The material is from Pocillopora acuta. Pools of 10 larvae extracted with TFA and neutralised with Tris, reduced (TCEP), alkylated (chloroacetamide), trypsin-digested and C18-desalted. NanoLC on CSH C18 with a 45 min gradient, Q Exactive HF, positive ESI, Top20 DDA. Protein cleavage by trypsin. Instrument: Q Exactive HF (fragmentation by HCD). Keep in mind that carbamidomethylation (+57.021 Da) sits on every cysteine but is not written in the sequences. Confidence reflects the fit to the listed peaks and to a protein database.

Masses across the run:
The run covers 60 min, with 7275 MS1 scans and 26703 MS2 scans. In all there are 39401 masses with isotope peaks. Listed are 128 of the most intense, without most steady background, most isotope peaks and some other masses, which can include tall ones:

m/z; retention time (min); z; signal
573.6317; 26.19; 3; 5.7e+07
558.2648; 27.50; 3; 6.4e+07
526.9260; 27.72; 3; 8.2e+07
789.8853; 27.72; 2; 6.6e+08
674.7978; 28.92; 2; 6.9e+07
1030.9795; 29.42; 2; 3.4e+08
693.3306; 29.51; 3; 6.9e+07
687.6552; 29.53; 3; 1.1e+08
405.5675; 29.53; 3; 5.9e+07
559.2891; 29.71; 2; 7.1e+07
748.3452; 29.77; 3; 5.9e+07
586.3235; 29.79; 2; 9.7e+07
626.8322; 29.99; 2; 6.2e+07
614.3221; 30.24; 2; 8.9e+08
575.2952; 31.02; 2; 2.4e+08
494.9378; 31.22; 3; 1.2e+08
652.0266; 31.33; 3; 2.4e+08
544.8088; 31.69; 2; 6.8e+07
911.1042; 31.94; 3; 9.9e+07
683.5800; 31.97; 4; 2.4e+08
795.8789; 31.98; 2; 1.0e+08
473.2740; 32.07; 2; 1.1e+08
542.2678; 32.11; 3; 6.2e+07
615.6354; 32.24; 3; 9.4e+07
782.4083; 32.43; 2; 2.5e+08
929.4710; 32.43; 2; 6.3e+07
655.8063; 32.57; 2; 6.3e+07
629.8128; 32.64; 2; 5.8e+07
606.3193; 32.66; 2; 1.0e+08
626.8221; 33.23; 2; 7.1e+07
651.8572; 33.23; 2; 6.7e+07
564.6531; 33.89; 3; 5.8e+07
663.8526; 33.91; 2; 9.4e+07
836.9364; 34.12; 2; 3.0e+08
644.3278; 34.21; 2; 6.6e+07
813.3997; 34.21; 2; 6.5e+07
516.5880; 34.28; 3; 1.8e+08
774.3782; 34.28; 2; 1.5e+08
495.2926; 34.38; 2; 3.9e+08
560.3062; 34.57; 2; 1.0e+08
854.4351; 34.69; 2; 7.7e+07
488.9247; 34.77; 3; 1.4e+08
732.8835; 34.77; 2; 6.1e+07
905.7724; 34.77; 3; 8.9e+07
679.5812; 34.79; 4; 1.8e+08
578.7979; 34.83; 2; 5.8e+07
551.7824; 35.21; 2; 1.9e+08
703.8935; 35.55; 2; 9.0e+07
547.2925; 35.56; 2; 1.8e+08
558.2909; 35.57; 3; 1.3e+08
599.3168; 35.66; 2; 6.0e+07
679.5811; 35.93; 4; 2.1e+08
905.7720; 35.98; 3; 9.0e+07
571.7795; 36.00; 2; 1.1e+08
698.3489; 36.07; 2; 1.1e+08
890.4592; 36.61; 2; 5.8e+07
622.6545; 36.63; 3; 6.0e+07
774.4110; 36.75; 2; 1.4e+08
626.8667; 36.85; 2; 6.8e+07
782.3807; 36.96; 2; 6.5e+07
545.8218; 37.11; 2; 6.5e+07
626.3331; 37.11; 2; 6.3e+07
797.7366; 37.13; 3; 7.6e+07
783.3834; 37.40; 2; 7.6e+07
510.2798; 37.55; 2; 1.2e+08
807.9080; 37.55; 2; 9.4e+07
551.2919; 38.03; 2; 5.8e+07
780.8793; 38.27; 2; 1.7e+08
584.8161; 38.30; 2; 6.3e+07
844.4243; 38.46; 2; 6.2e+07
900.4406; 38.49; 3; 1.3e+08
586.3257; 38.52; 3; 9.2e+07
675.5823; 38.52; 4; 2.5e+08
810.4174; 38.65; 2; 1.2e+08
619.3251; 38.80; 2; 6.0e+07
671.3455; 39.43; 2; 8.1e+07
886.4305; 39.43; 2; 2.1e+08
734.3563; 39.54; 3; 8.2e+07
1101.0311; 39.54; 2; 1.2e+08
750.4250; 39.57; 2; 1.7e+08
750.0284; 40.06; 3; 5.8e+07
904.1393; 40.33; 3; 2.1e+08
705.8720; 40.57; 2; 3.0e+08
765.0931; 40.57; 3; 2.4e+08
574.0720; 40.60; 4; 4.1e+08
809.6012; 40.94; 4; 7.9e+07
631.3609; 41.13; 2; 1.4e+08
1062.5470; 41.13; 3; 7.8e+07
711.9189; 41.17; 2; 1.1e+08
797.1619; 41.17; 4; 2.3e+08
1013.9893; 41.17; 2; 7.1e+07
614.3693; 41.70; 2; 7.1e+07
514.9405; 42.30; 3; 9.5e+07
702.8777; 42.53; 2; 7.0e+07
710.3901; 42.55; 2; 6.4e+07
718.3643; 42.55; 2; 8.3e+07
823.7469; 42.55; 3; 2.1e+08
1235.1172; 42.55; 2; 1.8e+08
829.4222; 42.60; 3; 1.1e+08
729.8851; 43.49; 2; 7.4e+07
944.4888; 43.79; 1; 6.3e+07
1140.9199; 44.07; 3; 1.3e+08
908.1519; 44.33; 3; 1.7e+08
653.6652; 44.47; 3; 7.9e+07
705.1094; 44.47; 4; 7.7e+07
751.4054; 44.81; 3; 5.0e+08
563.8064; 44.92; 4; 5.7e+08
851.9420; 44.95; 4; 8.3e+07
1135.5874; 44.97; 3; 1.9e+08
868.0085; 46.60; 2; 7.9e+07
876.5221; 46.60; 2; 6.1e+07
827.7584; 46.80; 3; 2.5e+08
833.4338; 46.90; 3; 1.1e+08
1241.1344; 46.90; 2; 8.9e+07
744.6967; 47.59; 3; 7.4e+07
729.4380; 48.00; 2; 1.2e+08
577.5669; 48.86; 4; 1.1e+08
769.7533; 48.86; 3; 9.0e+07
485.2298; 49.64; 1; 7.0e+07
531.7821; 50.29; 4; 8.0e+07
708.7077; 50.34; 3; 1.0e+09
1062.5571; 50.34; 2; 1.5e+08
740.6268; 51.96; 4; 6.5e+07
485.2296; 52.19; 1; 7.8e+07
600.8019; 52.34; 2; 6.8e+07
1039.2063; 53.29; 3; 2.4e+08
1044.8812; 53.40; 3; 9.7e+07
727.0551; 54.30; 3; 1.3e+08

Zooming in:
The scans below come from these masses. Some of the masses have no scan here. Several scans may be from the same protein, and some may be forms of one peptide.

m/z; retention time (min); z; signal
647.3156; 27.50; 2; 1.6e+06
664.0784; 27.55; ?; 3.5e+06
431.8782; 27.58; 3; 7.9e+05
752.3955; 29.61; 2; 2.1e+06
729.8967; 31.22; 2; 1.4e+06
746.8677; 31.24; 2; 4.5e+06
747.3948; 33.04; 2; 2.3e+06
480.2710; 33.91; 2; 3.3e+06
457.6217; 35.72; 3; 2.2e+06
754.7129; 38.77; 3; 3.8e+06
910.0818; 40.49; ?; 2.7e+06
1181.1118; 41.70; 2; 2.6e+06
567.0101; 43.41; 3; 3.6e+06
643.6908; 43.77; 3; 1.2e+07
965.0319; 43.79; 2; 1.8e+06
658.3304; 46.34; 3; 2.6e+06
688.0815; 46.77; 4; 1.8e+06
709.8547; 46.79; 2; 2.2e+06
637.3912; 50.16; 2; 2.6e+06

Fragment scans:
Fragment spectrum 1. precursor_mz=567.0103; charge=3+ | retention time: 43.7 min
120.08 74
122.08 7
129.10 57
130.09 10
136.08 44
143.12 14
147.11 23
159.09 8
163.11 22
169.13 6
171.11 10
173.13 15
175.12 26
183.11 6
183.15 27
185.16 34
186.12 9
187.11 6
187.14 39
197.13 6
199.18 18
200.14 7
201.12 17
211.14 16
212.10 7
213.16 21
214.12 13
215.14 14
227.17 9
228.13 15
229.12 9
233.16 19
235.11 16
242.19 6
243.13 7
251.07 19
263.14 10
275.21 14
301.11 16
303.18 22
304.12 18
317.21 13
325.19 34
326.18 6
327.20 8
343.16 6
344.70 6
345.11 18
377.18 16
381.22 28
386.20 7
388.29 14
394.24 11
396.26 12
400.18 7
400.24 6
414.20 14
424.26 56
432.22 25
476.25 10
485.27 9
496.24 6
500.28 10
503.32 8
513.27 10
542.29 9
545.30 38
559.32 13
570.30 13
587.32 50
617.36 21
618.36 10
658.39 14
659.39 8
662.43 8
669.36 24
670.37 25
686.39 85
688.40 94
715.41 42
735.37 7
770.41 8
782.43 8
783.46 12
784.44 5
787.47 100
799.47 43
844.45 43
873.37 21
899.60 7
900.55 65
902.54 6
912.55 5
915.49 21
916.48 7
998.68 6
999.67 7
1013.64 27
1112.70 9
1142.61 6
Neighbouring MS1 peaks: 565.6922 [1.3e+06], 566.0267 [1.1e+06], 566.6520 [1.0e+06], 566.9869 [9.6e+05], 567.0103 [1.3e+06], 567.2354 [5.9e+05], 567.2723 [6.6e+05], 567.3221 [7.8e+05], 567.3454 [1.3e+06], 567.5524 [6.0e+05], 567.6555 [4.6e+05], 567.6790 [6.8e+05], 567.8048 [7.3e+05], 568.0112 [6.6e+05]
Matched peaks: no ion series assigned
Peptide call: no peptide assigned

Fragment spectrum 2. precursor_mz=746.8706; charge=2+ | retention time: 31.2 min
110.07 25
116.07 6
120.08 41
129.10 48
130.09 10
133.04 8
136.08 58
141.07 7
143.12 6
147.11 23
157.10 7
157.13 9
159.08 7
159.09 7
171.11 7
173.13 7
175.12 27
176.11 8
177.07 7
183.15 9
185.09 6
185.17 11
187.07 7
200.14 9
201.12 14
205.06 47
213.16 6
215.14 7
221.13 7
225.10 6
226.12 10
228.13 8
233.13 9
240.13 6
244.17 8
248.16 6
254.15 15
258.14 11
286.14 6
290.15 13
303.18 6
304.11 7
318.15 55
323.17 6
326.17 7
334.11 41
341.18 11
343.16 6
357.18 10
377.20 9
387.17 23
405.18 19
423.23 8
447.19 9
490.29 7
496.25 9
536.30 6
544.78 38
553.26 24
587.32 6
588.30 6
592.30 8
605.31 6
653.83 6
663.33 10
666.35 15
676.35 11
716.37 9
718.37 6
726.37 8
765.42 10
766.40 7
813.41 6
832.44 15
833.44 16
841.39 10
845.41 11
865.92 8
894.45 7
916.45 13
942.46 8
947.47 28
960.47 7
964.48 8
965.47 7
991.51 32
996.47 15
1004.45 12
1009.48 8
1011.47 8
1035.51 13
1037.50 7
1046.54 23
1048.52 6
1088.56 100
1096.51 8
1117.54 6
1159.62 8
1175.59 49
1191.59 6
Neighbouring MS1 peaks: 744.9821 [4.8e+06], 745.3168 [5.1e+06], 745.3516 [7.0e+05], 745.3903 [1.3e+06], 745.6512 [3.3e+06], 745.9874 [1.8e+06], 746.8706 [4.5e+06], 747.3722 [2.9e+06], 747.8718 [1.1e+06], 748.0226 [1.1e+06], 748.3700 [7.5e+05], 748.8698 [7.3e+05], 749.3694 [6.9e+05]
Matched peaks: y1+ +K (147.11), y5+ (553.26), y6+ +I (666.35), y7+ +V (765.42), y9+ +PE (991.51), y9++ (496.25), y10+ +P (1088.56), y10++ (544.78), y11+ +S (1175.59), y11++ (588.30), b2+ +M[Oxidation]G (205.06), b3+ +L (318.15), b4+ +S (405.18), y1-H2O+ (129.10), y1-NH3+ (130.09), y2-H2O+ (258.14), b2-CH4SO+ (141.07), b3-CH4SO+ (254.15), b4-CH4SO+ (341.18), b4-H2O+ (387.17), a2+ (177.07), a3+ (290.15), IGG internal (228.13), PEV internal (326.17), PPEV internal (423.23), imm Y (136.08)
Peptide call: M[Oxidation]GLSPPEVIGGYEK, very high

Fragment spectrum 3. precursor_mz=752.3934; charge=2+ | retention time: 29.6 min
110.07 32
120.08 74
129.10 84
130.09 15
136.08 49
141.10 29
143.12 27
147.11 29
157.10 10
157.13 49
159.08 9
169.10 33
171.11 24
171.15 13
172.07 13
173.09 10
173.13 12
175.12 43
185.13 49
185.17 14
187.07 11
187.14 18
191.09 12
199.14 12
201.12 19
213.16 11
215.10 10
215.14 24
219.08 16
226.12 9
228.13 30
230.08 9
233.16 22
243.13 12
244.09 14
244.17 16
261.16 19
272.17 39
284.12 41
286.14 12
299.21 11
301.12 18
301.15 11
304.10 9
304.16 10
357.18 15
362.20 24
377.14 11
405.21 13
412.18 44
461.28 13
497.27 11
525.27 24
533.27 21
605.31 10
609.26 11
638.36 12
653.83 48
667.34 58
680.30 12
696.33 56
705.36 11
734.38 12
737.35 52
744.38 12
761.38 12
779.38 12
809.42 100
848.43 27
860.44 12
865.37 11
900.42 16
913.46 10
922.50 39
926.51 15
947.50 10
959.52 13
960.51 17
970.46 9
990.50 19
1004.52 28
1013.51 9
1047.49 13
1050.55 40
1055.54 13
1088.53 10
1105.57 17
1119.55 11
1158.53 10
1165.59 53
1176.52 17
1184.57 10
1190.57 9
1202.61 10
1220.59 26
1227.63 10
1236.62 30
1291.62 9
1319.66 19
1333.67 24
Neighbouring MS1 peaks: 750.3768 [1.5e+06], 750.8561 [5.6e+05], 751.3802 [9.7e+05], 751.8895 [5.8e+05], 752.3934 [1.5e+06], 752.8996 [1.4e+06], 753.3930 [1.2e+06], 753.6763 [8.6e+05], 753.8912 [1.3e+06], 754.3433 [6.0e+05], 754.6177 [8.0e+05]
Matched peaks: y1+ +K (147.11), y3+ +GG (261.16), y4+ +T (362.20), y5+ +V (461.28), y7+ +CI (734.38), y8+ +N (848.43), y9+ +V (947.50), y10+ +G (1004.52), y11+ +T (1105.57), y12+ +D (1220.59), y13+ +V (1319.66), b2+ +AI (185.13), y1-H2O+ (129.10), y1-NH3+ (130.09), y11-NH3+ (1088.53), b7-H2O+ (638.36), a2+ (157.13)
Peptide call: AIVDTGVNCIVTGGK, very high
Probably co-isolated: VAPADQILYQTER (2+, m/z 752.39): b2+ (171.11), y1+ (175.12), y2+ (304.16), y3+ (405.21), y4+ (533.27), y5+ (696.33), y6+ (809.42), y7+ (922.50), y9+ (1165.59), y10+ (1236.62), y11+ (1333.67)

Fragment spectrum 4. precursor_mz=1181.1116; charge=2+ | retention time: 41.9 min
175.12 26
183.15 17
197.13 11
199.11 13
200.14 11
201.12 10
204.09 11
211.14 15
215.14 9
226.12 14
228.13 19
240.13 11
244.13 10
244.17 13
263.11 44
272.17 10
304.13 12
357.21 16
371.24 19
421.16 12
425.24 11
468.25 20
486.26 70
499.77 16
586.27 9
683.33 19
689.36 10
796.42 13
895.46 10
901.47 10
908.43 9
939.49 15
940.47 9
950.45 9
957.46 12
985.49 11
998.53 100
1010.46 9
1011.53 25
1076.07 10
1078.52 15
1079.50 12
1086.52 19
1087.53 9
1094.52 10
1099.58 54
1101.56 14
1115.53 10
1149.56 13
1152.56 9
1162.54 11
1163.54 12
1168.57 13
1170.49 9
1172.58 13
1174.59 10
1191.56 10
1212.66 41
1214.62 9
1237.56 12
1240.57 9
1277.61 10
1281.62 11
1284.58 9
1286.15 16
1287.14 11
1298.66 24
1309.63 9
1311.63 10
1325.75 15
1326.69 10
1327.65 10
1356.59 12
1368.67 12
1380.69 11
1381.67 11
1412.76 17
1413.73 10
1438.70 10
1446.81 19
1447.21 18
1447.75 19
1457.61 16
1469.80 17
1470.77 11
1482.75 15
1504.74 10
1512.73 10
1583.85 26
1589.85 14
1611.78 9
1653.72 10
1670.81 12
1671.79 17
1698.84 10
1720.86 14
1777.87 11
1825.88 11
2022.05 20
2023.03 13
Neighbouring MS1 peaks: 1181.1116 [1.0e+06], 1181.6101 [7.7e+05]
Matched peaks: no ion series assigned
Peptide call: unidentified

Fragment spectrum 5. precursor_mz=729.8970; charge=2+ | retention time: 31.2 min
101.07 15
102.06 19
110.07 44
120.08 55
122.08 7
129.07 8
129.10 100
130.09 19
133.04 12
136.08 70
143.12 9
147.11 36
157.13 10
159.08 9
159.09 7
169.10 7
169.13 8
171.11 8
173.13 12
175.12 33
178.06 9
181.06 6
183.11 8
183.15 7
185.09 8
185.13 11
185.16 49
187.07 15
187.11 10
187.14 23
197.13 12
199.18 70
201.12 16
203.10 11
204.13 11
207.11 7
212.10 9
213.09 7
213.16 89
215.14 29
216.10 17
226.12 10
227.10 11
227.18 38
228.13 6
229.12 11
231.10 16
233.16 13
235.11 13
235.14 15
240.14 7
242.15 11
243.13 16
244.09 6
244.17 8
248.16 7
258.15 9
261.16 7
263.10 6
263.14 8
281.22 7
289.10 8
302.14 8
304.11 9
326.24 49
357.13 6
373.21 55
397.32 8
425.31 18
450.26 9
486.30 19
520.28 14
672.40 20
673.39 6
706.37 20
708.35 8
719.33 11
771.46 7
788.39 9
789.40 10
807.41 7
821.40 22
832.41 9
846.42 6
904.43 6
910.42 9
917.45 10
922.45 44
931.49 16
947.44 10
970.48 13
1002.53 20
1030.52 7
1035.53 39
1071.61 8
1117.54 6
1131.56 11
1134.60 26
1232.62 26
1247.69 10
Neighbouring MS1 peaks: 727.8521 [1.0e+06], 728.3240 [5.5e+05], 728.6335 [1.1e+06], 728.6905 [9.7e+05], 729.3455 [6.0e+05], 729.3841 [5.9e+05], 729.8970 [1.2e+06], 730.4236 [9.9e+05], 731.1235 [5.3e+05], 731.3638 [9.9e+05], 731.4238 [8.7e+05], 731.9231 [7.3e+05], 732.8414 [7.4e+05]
Matched peaks: y1+ +K (147.11), y3+ +PE (373.21), y4+ +L (486.30), y6+ +SV (672.40), y7+ +V (771.46), y8+ +C (931.49), y9+ +A (1002.53), y10+ +E (1131.56), y11+ +T (1232.62), b2+ +II (227.18), y1-H2O+ (129.10), y1-NH3+ (130.09), y2-H2O+ (258.15), a2+ (199.18), imm E (102.06), imm C(cam) (133.04)
Peptide call: IITEACVSVLPEK, very high
Probably co-isolated: VLIVITDGAQTTTK (2+, m/z 730.42): b2+ (213.16), y2+ (248.16), b3+ (326.24), b4+ (425.31), y4+ (450.26), y7+ (706.37), y8+ (821.40), y9+ (922.45), y10+ (1035.53), y11+ (1134.60)

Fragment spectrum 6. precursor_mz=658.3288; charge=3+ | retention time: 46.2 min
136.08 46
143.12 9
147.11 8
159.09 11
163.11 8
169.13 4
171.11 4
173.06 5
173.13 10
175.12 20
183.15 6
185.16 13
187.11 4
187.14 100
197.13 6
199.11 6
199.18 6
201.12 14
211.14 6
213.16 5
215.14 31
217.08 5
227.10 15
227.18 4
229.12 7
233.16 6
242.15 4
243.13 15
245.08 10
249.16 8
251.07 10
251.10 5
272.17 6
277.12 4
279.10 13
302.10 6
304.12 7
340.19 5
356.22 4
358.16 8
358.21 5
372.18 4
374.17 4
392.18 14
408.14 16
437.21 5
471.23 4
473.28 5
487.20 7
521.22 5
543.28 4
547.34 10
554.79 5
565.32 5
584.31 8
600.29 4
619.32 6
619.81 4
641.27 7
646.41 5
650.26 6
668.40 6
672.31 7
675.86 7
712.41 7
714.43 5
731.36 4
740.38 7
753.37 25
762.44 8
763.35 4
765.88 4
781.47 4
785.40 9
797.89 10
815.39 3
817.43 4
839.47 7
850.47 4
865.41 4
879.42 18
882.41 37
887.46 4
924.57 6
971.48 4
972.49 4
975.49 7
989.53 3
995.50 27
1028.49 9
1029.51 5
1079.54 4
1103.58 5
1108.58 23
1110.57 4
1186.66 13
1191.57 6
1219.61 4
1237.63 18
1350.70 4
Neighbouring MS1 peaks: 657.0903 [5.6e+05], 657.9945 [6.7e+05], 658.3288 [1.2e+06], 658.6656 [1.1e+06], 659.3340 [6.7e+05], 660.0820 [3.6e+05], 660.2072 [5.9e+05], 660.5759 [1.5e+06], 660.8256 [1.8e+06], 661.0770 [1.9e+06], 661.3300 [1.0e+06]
Matched peaks: no ion series assigned
Peptide call: unassigned

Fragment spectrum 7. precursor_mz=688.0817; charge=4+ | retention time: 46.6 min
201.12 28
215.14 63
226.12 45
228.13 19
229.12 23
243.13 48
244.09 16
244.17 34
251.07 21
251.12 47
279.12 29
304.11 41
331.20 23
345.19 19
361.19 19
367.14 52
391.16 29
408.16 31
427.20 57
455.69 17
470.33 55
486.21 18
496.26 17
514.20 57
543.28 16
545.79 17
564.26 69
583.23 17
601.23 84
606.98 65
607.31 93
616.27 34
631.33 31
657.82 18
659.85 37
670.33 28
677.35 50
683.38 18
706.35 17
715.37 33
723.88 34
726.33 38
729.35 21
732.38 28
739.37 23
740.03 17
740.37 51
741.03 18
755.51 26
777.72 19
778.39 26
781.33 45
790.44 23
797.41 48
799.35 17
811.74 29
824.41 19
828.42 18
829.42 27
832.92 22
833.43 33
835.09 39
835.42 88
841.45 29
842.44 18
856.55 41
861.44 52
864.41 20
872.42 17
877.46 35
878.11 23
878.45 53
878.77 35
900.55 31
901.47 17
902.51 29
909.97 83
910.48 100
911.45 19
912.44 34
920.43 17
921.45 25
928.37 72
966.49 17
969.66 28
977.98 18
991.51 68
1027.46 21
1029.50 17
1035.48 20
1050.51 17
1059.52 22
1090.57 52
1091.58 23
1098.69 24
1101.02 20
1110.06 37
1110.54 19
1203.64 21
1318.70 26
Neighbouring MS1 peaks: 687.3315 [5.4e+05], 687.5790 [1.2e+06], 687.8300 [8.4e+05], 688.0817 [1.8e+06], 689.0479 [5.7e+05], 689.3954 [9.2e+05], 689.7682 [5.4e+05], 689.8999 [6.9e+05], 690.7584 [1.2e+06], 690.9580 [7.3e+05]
Matched peaks: y3+ +HDR (427.20), y4+ +H (564.26), y5+ +L (677.35), y6+ +L (790.44), y7+ +S (877.46), y8+ +N (991.51), y8++ (496.26), y9+ +V (1090.57), y9++ (545.79), y10+ +I (1203.64), y11+ +D (1318.70), y11++ (659.85), y12++ +Q (723.88), y13++ +F (797.41), y14++ +A (832.92), y15++ +G (861.44), y16++ +P (909.97), y16+++ (606.98), b3+ +DNH (367.14), b4+ +F (514.20), b5+ +S (601.23), b7+ +PT (799.35), b8+ +E (928.37), b19++ (1035.48), y12-NH3++ (715.37), y14-NH3++ (824.41), y16-NH3++ (901.47), b5-H2O+ (583.23), b7-H2O+ (781.33), b7-H2O++ (391.16), b8-H2O++ (455.69), PGA internal (226.12), y16+++ isotope (607.31), y14++ isotope (833.43)
Peptide call: DNHFSPTEPGAFQDIVNSLLHHDR isolated at M+3, very high

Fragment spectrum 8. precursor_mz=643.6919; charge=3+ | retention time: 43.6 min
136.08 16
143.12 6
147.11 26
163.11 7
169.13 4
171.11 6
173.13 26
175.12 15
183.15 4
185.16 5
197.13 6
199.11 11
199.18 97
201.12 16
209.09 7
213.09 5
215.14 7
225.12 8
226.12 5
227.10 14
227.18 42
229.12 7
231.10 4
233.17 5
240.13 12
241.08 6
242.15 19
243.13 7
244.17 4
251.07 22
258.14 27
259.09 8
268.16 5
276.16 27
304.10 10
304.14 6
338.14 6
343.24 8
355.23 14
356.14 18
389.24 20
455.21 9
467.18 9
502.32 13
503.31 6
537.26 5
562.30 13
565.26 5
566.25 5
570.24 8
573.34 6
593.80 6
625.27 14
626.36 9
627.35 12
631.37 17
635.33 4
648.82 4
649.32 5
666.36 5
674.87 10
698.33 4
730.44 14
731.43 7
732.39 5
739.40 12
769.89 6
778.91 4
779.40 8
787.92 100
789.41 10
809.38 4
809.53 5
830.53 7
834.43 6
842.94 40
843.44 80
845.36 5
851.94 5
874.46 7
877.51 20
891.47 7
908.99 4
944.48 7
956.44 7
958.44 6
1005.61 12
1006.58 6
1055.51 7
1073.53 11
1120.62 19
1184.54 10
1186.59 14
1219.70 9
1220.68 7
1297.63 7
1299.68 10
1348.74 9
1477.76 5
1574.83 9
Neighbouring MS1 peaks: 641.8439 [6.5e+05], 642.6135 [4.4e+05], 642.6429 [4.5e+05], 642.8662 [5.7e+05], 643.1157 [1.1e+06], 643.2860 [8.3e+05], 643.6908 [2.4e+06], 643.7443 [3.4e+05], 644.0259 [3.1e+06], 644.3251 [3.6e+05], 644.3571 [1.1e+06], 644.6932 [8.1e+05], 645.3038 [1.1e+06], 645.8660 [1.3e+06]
Matched peaks: y1+ +K (147.11), y2+ +E (276.16), y3+ +I (389.24), y4+ +I (502.32), y5+ +E (631.37), y6+ +V (730.44), y7+ +F (877.51), y8+ +K (1005.61), y9+ +D (1120.62), y10+ +V (1219.70), y11+ +E (1348.74), y11++ (674.87), y12++ +E (739.40), y13+ +P (1574.83), y13++ (787.92), y14++ +Q (851.94), b2+ +IL (227.18), b3+ +Q (355.23), y2-H2O+ (258.14), y11-NH3++ (666.36), y13-H2O++ (778.91), y13-NH3++ (779.40), y14-H2O++ (842.94), y14-NH3++ (843.44), a2+ (199.18), PE-CO internal (199.11), EV-CO internal (201.12), PE-H2O internal (209.09), EI-CO internal (215.14), EI-H2O internal (225.12), QP internal (226.12), PE internal (227.10), EV internal (229.12), EE-CO internal (231.10), EE-H2O internal (241.08), LQ internal (242.15), EI internal (243.13), EE internal (259.09), PEE-H2O internal (338.14), PEE internal (356.14), PEEV internal (455.21), PEEVD internal (570.24), PEEVDK internal (698.33)
Peptide call: ILQPEEVDKFVEIIEK, very high

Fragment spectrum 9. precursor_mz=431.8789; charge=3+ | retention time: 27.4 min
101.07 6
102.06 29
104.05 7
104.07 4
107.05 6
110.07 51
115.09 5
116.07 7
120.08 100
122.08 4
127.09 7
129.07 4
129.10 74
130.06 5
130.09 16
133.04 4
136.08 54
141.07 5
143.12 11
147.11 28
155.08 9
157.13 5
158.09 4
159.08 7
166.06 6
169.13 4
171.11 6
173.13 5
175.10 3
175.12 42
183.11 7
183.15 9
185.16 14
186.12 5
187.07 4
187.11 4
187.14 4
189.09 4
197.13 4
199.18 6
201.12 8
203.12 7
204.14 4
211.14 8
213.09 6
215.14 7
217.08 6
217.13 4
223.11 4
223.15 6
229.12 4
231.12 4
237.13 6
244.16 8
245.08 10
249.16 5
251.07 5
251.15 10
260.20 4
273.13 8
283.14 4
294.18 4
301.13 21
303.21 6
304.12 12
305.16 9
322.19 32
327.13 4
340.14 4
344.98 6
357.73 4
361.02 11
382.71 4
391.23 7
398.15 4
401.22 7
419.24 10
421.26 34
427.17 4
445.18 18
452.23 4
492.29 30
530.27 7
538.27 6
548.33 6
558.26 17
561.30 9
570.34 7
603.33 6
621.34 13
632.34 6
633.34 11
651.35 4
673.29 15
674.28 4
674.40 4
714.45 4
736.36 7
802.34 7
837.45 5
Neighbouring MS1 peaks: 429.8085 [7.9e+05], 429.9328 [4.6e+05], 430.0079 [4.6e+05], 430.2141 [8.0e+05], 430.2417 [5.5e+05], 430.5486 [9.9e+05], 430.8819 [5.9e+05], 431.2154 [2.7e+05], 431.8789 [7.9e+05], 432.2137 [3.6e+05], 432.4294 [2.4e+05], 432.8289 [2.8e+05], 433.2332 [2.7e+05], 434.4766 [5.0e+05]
Matched peaks: y1+ +R (175.12), y2+ +F (322.19), y3+ +V (421.26), y4+ +A (492.29), y5+ +E (621.34), y6+ +D (736.36), b2+ +HY (301.13), b4+ +SG (445.18), b5+ +L (558.26), b6+ +D (673.29), b7+ +E (802.34), y1-NH3+ (158.09), y2-NH3+ (305.16), y5-H2O+ (603.33), b4-H2O+ (427.17), a2+ (273.13), a5+ (530.27), GL-CO internal (143.12), GL internal (171.11), LD-CO internal (201.12), DE-CO internal (217.08), LD internal (229.12), DE internal (245.08), imm E (102.06), imm H (110.07), imm F (120.08), imm Y (136.08)
Peptide call: HYSGLDEAVFR, very high

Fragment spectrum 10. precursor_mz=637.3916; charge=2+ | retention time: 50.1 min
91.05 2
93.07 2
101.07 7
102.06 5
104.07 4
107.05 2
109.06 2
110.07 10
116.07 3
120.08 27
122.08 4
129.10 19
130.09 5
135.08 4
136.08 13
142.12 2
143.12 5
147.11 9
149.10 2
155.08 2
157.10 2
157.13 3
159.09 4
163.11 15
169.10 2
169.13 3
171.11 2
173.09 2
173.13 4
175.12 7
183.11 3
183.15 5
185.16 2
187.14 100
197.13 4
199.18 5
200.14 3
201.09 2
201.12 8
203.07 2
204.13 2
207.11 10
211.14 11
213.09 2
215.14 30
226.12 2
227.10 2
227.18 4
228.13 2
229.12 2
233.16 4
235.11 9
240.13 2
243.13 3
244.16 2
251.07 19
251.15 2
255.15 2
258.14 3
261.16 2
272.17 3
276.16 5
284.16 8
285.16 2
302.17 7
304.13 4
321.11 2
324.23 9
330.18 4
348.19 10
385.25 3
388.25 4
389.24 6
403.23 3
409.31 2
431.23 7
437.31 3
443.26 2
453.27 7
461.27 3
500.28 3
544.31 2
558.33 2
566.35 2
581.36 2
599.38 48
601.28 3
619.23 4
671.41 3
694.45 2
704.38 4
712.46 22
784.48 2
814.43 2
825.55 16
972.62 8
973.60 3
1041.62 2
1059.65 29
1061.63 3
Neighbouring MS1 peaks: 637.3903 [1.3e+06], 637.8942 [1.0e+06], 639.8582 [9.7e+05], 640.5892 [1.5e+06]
Matched peaks: y1+ +K (147.11), y2+ +E (276.16), y3+ +I (389.24), y5+ +PL (599.38), y6+ +L (712.46), y7+ +I (825.55), y8+ +F (972.62), y9+ +S (1059.65), b2+ +TL (215.14), b3+ +S (302.17), y1-H2O+ (129.10), y1-NH3+ (130.09), y2-H2O+ (258.14), y5-H2O+ (581.36), y6-H2O+ (694.45), b2-H2O+ (197.13), b3-H2O+ (284.16), b4-H2O+ (431.23), b5-H2O+ (544.31), a2+ (187.14), LS-CO internal (173.13), LS-H2O internal (183.11), LP-CO internal (183.15), IL-CO internal (199.18), LS internal (201.12), SF-CO internal (207.11), LP internal (211.14), IL internal (227.18), FI-CO internal (233.16), SF internal (235.11), IE internal (243.13), FI internal (261.16), ILP internal (324.23), LSF-H2O internal (330.18), LSF internal (348.19), ILPL internal (437.31), PLIE internal (453.27), imm E (102.06), imm F (120.08)
Peptide call: TLSFILPLIEK, very high

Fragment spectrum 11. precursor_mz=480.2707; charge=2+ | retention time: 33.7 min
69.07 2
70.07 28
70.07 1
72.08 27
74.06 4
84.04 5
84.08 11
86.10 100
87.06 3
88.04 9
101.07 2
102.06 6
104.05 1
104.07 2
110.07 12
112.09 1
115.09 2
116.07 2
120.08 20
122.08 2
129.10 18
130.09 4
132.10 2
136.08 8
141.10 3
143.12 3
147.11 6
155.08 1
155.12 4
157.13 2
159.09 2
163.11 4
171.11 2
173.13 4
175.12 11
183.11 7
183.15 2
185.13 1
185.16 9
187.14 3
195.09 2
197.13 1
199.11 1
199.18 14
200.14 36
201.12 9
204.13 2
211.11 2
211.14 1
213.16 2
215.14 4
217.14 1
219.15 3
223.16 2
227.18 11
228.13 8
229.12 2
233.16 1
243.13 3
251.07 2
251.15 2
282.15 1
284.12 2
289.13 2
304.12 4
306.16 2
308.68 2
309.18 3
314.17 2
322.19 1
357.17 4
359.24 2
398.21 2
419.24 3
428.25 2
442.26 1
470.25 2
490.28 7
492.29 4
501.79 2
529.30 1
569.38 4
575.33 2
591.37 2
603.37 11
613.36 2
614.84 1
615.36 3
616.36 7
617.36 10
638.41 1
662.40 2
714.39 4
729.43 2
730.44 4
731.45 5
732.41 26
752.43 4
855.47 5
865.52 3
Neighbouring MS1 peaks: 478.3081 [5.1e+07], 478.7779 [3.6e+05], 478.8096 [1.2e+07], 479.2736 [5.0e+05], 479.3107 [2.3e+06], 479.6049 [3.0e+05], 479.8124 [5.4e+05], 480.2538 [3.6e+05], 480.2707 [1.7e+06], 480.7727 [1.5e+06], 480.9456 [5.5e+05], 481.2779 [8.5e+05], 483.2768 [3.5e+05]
Matched peaks: y1+ +R (175.12), y2+ +M (306.16), y3+ +I (419.24), y4+ +A (490.28), y5+ +L (603.37), y6+ +E (732.41), b2+ +NI (228.13), b3+ +E (357.17), y2-NH3+ (289.13), y6-H2O+ (714.39), b2-NH3+ (211.11), a1+ (87.06), a2+ (200.14), ELA internal (314.17), imm E-H2O (84.04), imm L/I (86.10), imm E (102.06), imm M (104.05), imm R-NH3 (112.09)
Peptide call: NIELAIMR, very high

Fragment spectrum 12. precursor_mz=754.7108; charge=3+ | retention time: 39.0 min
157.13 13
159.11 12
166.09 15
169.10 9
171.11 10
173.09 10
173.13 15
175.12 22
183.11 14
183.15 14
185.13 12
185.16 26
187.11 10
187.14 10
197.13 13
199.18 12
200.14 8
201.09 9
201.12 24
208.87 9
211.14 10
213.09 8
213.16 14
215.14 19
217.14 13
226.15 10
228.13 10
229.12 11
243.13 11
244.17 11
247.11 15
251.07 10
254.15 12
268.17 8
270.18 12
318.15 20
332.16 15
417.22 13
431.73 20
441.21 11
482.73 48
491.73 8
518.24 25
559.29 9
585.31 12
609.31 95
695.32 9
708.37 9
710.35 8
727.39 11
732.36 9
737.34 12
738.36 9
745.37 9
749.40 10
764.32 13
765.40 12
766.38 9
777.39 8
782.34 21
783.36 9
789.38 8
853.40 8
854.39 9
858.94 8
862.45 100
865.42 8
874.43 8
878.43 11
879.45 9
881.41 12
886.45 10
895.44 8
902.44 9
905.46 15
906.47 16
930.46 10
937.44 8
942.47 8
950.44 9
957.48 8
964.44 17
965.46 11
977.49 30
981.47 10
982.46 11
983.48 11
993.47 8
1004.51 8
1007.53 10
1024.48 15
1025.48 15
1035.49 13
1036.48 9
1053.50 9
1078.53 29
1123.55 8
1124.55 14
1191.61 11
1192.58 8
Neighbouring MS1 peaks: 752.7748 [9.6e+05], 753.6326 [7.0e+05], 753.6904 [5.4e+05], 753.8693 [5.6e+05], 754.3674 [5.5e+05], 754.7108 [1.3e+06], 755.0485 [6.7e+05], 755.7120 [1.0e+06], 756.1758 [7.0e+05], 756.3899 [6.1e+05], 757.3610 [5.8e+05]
Matched peaks: no ion series assigned
Peptide call: not identified

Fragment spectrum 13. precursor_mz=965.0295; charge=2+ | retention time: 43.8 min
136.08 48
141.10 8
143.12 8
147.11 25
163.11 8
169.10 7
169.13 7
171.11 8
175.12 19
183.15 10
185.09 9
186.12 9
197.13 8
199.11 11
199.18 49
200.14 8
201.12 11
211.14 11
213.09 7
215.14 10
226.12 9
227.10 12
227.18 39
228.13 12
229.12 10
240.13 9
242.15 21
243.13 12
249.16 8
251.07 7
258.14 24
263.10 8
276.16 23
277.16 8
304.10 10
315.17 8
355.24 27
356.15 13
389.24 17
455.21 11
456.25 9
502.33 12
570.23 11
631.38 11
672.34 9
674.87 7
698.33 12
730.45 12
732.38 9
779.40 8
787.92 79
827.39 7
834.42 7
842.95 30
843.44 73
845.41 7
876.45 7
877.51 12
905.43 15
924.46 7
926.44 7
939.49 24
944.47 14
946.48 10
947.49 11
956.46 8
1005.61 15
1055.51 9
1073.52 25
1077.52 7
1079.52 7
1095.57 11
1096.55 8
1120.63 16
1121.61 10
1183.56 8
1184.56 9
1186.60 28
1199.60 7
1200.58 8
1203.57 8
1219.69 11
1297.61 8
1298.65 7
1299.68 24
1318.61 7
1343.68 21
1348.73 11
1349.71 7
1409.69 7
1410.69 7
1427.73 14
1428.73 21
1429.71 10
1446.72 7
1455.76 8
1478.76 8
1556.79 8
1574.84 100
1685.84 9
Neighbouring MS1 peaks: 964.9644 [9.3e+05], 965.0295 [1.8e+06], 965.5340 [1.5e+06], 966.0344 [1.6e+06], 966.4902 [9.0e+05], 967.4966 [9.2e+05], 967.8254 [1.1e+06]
The same neutral mass as scan 8, in a different charge state and at about the same time. Recurring here: scan 8's y7+, y8+, y9+, y10+, y11+, y11++, y13+ and y13++.
Matched peaks: y1+ +K (147.11), y2+ +E (276.16), y3+ +I (389.24), y4+ +I (502.33), y5+ +E (631.38), y7+ +FV (877.51), y8+ +K (1005.61), y9+ +D (1120.63), y10+ +V (1219.69), y11+ +E (1348.73), y11++ (674.87), y13+ +PE (1574.84), y13++ (787.92), b2+ +IL (227.18), b3+ +Q (355.24), b8+ (924.46), b12+ (1427.73), y2-H2O+ (258.14), y13-NH3++ (779.40), y14-NH3+ (1685.84), y14-H2O++ (842.95), y14-NH3++ (843.44), b12-NH3+ (1410.69), a2+ (199.18), PE-CO internal (199.11), EV-CO internal (201.12), QP internal (226.12), PE internal (227.10), EV internal (229.12), LQ internal (242.15), PEE internal (356.15), PEEV internal (455.21), b12+ isotope (1428.73)
Peptide call: ILQPEEVDKFVEIIEK, very high

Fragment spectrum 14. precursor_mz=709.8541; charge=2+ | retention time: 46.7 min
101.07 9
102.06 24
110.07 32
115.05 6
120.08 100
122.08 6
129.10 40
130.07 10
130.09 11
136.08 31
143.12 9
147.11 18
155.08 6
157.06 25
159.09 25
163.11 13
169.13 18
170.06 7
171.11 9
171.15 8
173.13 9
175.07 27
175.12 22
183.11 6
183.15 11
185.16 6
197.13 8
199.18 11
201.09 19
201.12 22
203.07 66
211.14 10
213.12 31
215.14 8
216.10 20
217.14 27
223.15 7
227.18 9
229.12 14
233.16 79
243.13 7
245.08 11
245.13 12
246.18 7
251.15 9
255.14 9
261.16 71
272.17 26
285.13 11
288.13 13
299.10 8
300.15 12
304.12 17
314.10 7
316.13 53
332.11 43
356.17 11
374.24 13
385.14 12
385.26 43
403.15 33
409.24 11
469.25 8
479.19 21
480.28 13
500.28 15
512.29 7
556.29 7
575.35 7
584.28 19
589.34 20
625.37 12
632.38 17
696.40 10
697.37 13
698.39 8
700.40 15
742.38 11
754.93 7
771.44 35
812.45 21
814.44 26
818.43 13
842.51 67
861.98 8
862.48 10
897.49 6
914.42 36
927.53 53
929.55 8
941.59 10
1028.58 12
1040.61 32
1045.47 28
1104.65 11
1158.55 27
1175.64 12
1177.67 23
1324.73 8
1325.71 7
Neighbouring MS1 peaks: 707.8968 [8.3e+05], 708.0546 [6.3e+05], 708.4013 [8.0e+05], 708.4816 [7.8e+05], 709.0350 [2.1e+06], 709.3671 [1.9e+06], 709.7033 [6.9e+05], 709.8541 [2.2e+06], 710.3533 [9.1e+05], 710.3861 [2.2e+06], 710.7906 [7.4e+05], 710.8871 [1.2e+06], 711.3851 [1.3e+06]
Matched peaks: y1+ +K (147.11), y2+ +V (246.18), y3+ +Y (409.24), y4+ +A (480.28), y6+ +FD (742.38), y8+ +GD (914.42), y9+ +M (1045.47), y10+ +L (1158.55), b2+ +FL (261.16), b3+ +L (374.24), y1-H2O+ (129.10), y1-NH3+ (130.09), a2+ (233.16), imm F (120.08), imm Y (136.08)
Peptide call: FLLMGDFDAYVK, very high

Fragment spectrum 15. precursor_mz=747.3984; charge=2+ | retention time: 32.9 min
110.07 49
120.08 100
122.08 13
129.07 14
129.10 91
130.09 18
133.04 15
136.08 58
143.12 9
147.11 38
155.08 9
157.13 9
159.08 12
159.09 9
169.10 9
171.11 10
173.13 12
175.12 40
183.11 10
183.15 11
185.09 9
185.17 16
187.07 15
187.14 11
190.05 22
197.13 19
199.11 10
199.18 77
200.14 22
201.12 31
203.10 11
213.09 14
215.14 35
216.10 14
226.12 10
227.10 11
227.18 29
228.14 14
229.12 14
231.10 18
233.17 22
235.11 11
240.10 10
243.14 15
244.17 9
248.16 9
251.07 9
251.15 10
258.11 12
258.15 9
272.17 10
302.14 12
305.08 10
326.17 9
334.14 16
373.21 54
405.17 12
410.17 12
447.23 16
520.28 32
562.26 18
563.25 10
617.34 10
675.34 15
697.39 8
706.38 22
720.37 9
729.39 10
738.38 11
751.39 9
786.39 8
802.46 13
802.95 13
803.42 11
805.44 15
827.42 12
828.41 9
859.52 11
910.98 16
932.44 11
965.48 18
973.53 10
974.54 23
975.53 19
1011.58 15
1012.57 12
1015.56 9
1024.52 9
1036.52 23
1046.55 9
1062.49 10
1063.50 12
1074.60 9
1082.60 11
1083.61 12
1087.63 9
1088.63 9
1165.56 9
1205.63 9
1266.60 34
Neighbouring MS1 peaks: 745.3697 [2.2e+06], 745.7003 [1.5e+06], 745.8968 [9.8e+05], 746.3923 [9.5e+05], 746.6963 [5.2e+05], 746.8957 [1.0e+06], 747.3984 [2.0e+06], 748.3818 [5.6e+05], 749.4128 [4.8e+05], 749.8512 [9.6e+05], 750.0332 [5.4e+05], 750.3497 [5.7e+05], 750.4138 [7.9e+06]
Matched peaks: y1+ +K (147.11), y3+ +PE (373.21), y4+ +F (520.28), y6+ +SV (706.38), y7+ +V (805.44), y8+ +C (965.48), y9+ +A (1036.52), y10+ +E (1165.56), y11+ +T (1266.60), b2+ +II (227.18), y1-H2O+ (129.10), y1-NH3+ (130.09), y2-H2O+ (258.15), a2+ (199.18), parent-NH3++ (738.38), TEA internal (302.14), imm F (120.08), imm C(cam) (133.04)
Peptide call: IITEACVSVFPEK isolated at M+1, high

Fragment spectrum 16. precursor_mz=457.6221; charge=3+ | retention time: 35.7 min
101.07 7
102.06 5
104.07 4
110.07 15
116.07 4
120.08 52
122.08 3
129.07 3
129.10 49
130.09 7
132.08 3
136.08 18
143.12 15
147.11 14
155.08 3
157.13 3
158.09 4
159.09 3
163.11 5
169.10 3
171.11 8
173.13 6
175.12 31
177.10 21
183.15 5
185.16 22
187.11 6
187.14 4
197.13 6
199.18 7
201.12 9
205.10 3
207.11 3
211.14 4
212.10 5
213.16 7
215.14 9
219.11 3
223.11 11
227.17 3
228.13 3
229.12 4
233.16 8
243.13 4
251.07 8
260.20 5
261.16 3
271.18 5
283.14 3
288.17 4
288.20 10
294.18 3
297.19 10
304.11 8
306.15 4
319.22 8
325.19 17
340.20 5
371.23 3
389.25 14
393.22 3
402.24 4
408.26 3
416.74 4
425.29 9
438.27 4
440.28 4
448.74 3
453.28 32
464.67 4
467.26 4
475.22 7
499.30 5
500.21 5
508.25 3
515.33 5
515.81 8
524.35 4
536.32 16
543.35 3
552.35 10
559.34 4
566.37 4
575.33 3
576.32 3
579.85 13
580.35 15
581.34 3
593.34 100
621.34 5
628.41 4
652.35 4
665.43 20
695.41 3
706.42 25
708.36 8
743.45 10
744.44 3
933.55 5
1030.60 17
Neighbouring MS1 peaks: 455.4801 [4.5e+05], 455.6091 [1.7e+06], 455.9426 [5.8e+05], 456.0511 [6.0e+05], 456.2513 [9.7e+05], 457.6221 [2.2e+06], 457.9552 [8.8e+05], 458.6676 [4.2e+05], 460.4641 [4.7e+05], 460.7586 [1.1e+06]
Matched peaks: y1+ +R (175.12), y2+ +L (288.20), y3+ +T (389.25), y4+ +F (536.32), y5+ +G (593.34), y6+ +I (706.42), y9+ +GGI (933.55), y10+ +P (1030.60), y10++ (515.81), y11++ +K (579.85), b2+ +IV (213.16), b6+ (552.35), b7+ +I (665.43), y1-NH3+ (158.09), y2-NH3+ (271.18), y5-H2O+ (575.33), y5-NH3+ (576.32), y5-H2O++ (288.17), b4-NH3++ (211.14), a2+ (185.16), a6+ (524.35), GI-CO internal (143.12), PG internal (155.08), GI internal (171.11), GF-CO internal (177.10), TL-CO internal (187.14), TL-H2O internal (197.13), II-CO internal (199.18), GF internal (205.10), PGG internal (212.10), TL internal (215.14), II internal (227.17), GGI internal (228.13), GFT internal (306.15), PGGI internal (325.19), KPGG internal (340.20), PGGII internal (438.27), imm F (120.08), y11++ isotope (580.35)
Peptide call: IVKPGGIIGFTLR, very high

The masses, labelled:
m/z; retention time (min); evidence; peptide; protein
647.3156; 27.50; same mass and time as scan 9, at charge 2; HYSGLDEAVFR; T-complex protein 1 subunit theta (A0A3M6TE72)
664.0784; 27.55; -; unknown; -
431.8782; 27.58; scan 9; HYSGLDEAVFR; T-complex protein 1 subunit theta (A0A3M6TE72)
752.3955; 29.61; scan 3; AIVDTGVNCIVTGGK; a variant or close relative of T-complex protein 1 subunit theta (A0A3M6TE72)
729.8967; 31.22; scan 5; IITEACVSVLPEK; a variant or close relative of T-complex protein 1 subunit theta (A0A3M6TE72)
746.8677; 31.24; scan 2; M[Oxidation]GLSPPEVIGGYEK; T-complex protein 1 subunit theta (A0A3M6TE72)
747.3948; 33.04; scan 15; IITEACVSVFPEK isolated at M+1; T-complex protein 1 subunit theta (A0A3M6TE72)
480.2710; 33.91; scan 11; NIELAIMR; Proteasome subunit alpha type (A0A3M6UKC8)
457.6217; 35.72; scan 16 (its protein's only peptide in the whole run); IVKPGGIIGFTLR; Methyltransferase type 11 domain-containing protein (A0A3M6TCW3) (rests on one peptide)
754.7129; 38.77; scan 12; unknown; -
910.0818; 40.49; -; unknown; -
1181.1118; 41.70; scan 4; unknown; -
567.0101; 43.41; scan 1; unknown; -
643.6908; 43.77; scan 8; ILQPEEVDKFVEIIEK; Proteasome subunit alpha type (A0A3M6UKC8)
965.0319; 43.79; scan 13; ILQPEEVDKFVEIIEK; Proteasome subunit alpha type (A0A3M6UKC8)
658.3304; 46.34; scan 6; unknown; -
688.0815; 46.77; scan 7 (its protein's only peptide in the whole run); DNHFSPTEPGAFQDIVNSLLHHDR isolated at M+3; Alpha-1,4 glucan phosphorylase (A0AAU9X9F7) (rests on one peptide)
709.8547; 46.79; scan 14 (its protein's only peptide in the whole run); FLLMGDFDAYVK; Alpha-1,4 glucan phosphorylase (A0AAU9X9F7) (rests on one peptide)
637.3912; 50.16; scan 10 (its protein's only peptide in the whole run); TLSFILPLIEK; RNA helicase (A0A3M6U918) (rests on one peptide)

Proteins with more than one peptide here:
- Scans 2, 3, 5, 9 and 15: 5 peptides of T-complex protein 1 subunit theta (pdam_00003977, A0A3M6TE72, Pocillopora damicornis) or of its close relatives.
- Scans 7 and 14: 2 peptides of Alpha-1,4 glucan phosphorylase (PMEA_00019409, A0AAU9X9F7, Pocillopora meandrina). These scans cover residues 752-787 of its 846 residues.
- Scans 8, 11 and 13: 2 peptides of Proteasome subunit alpha type (pdam_00017380, A0A3M6UKC8, Pocillopora damicornis). These scans cover residues 208-215 and 222-237 of its 256 residues.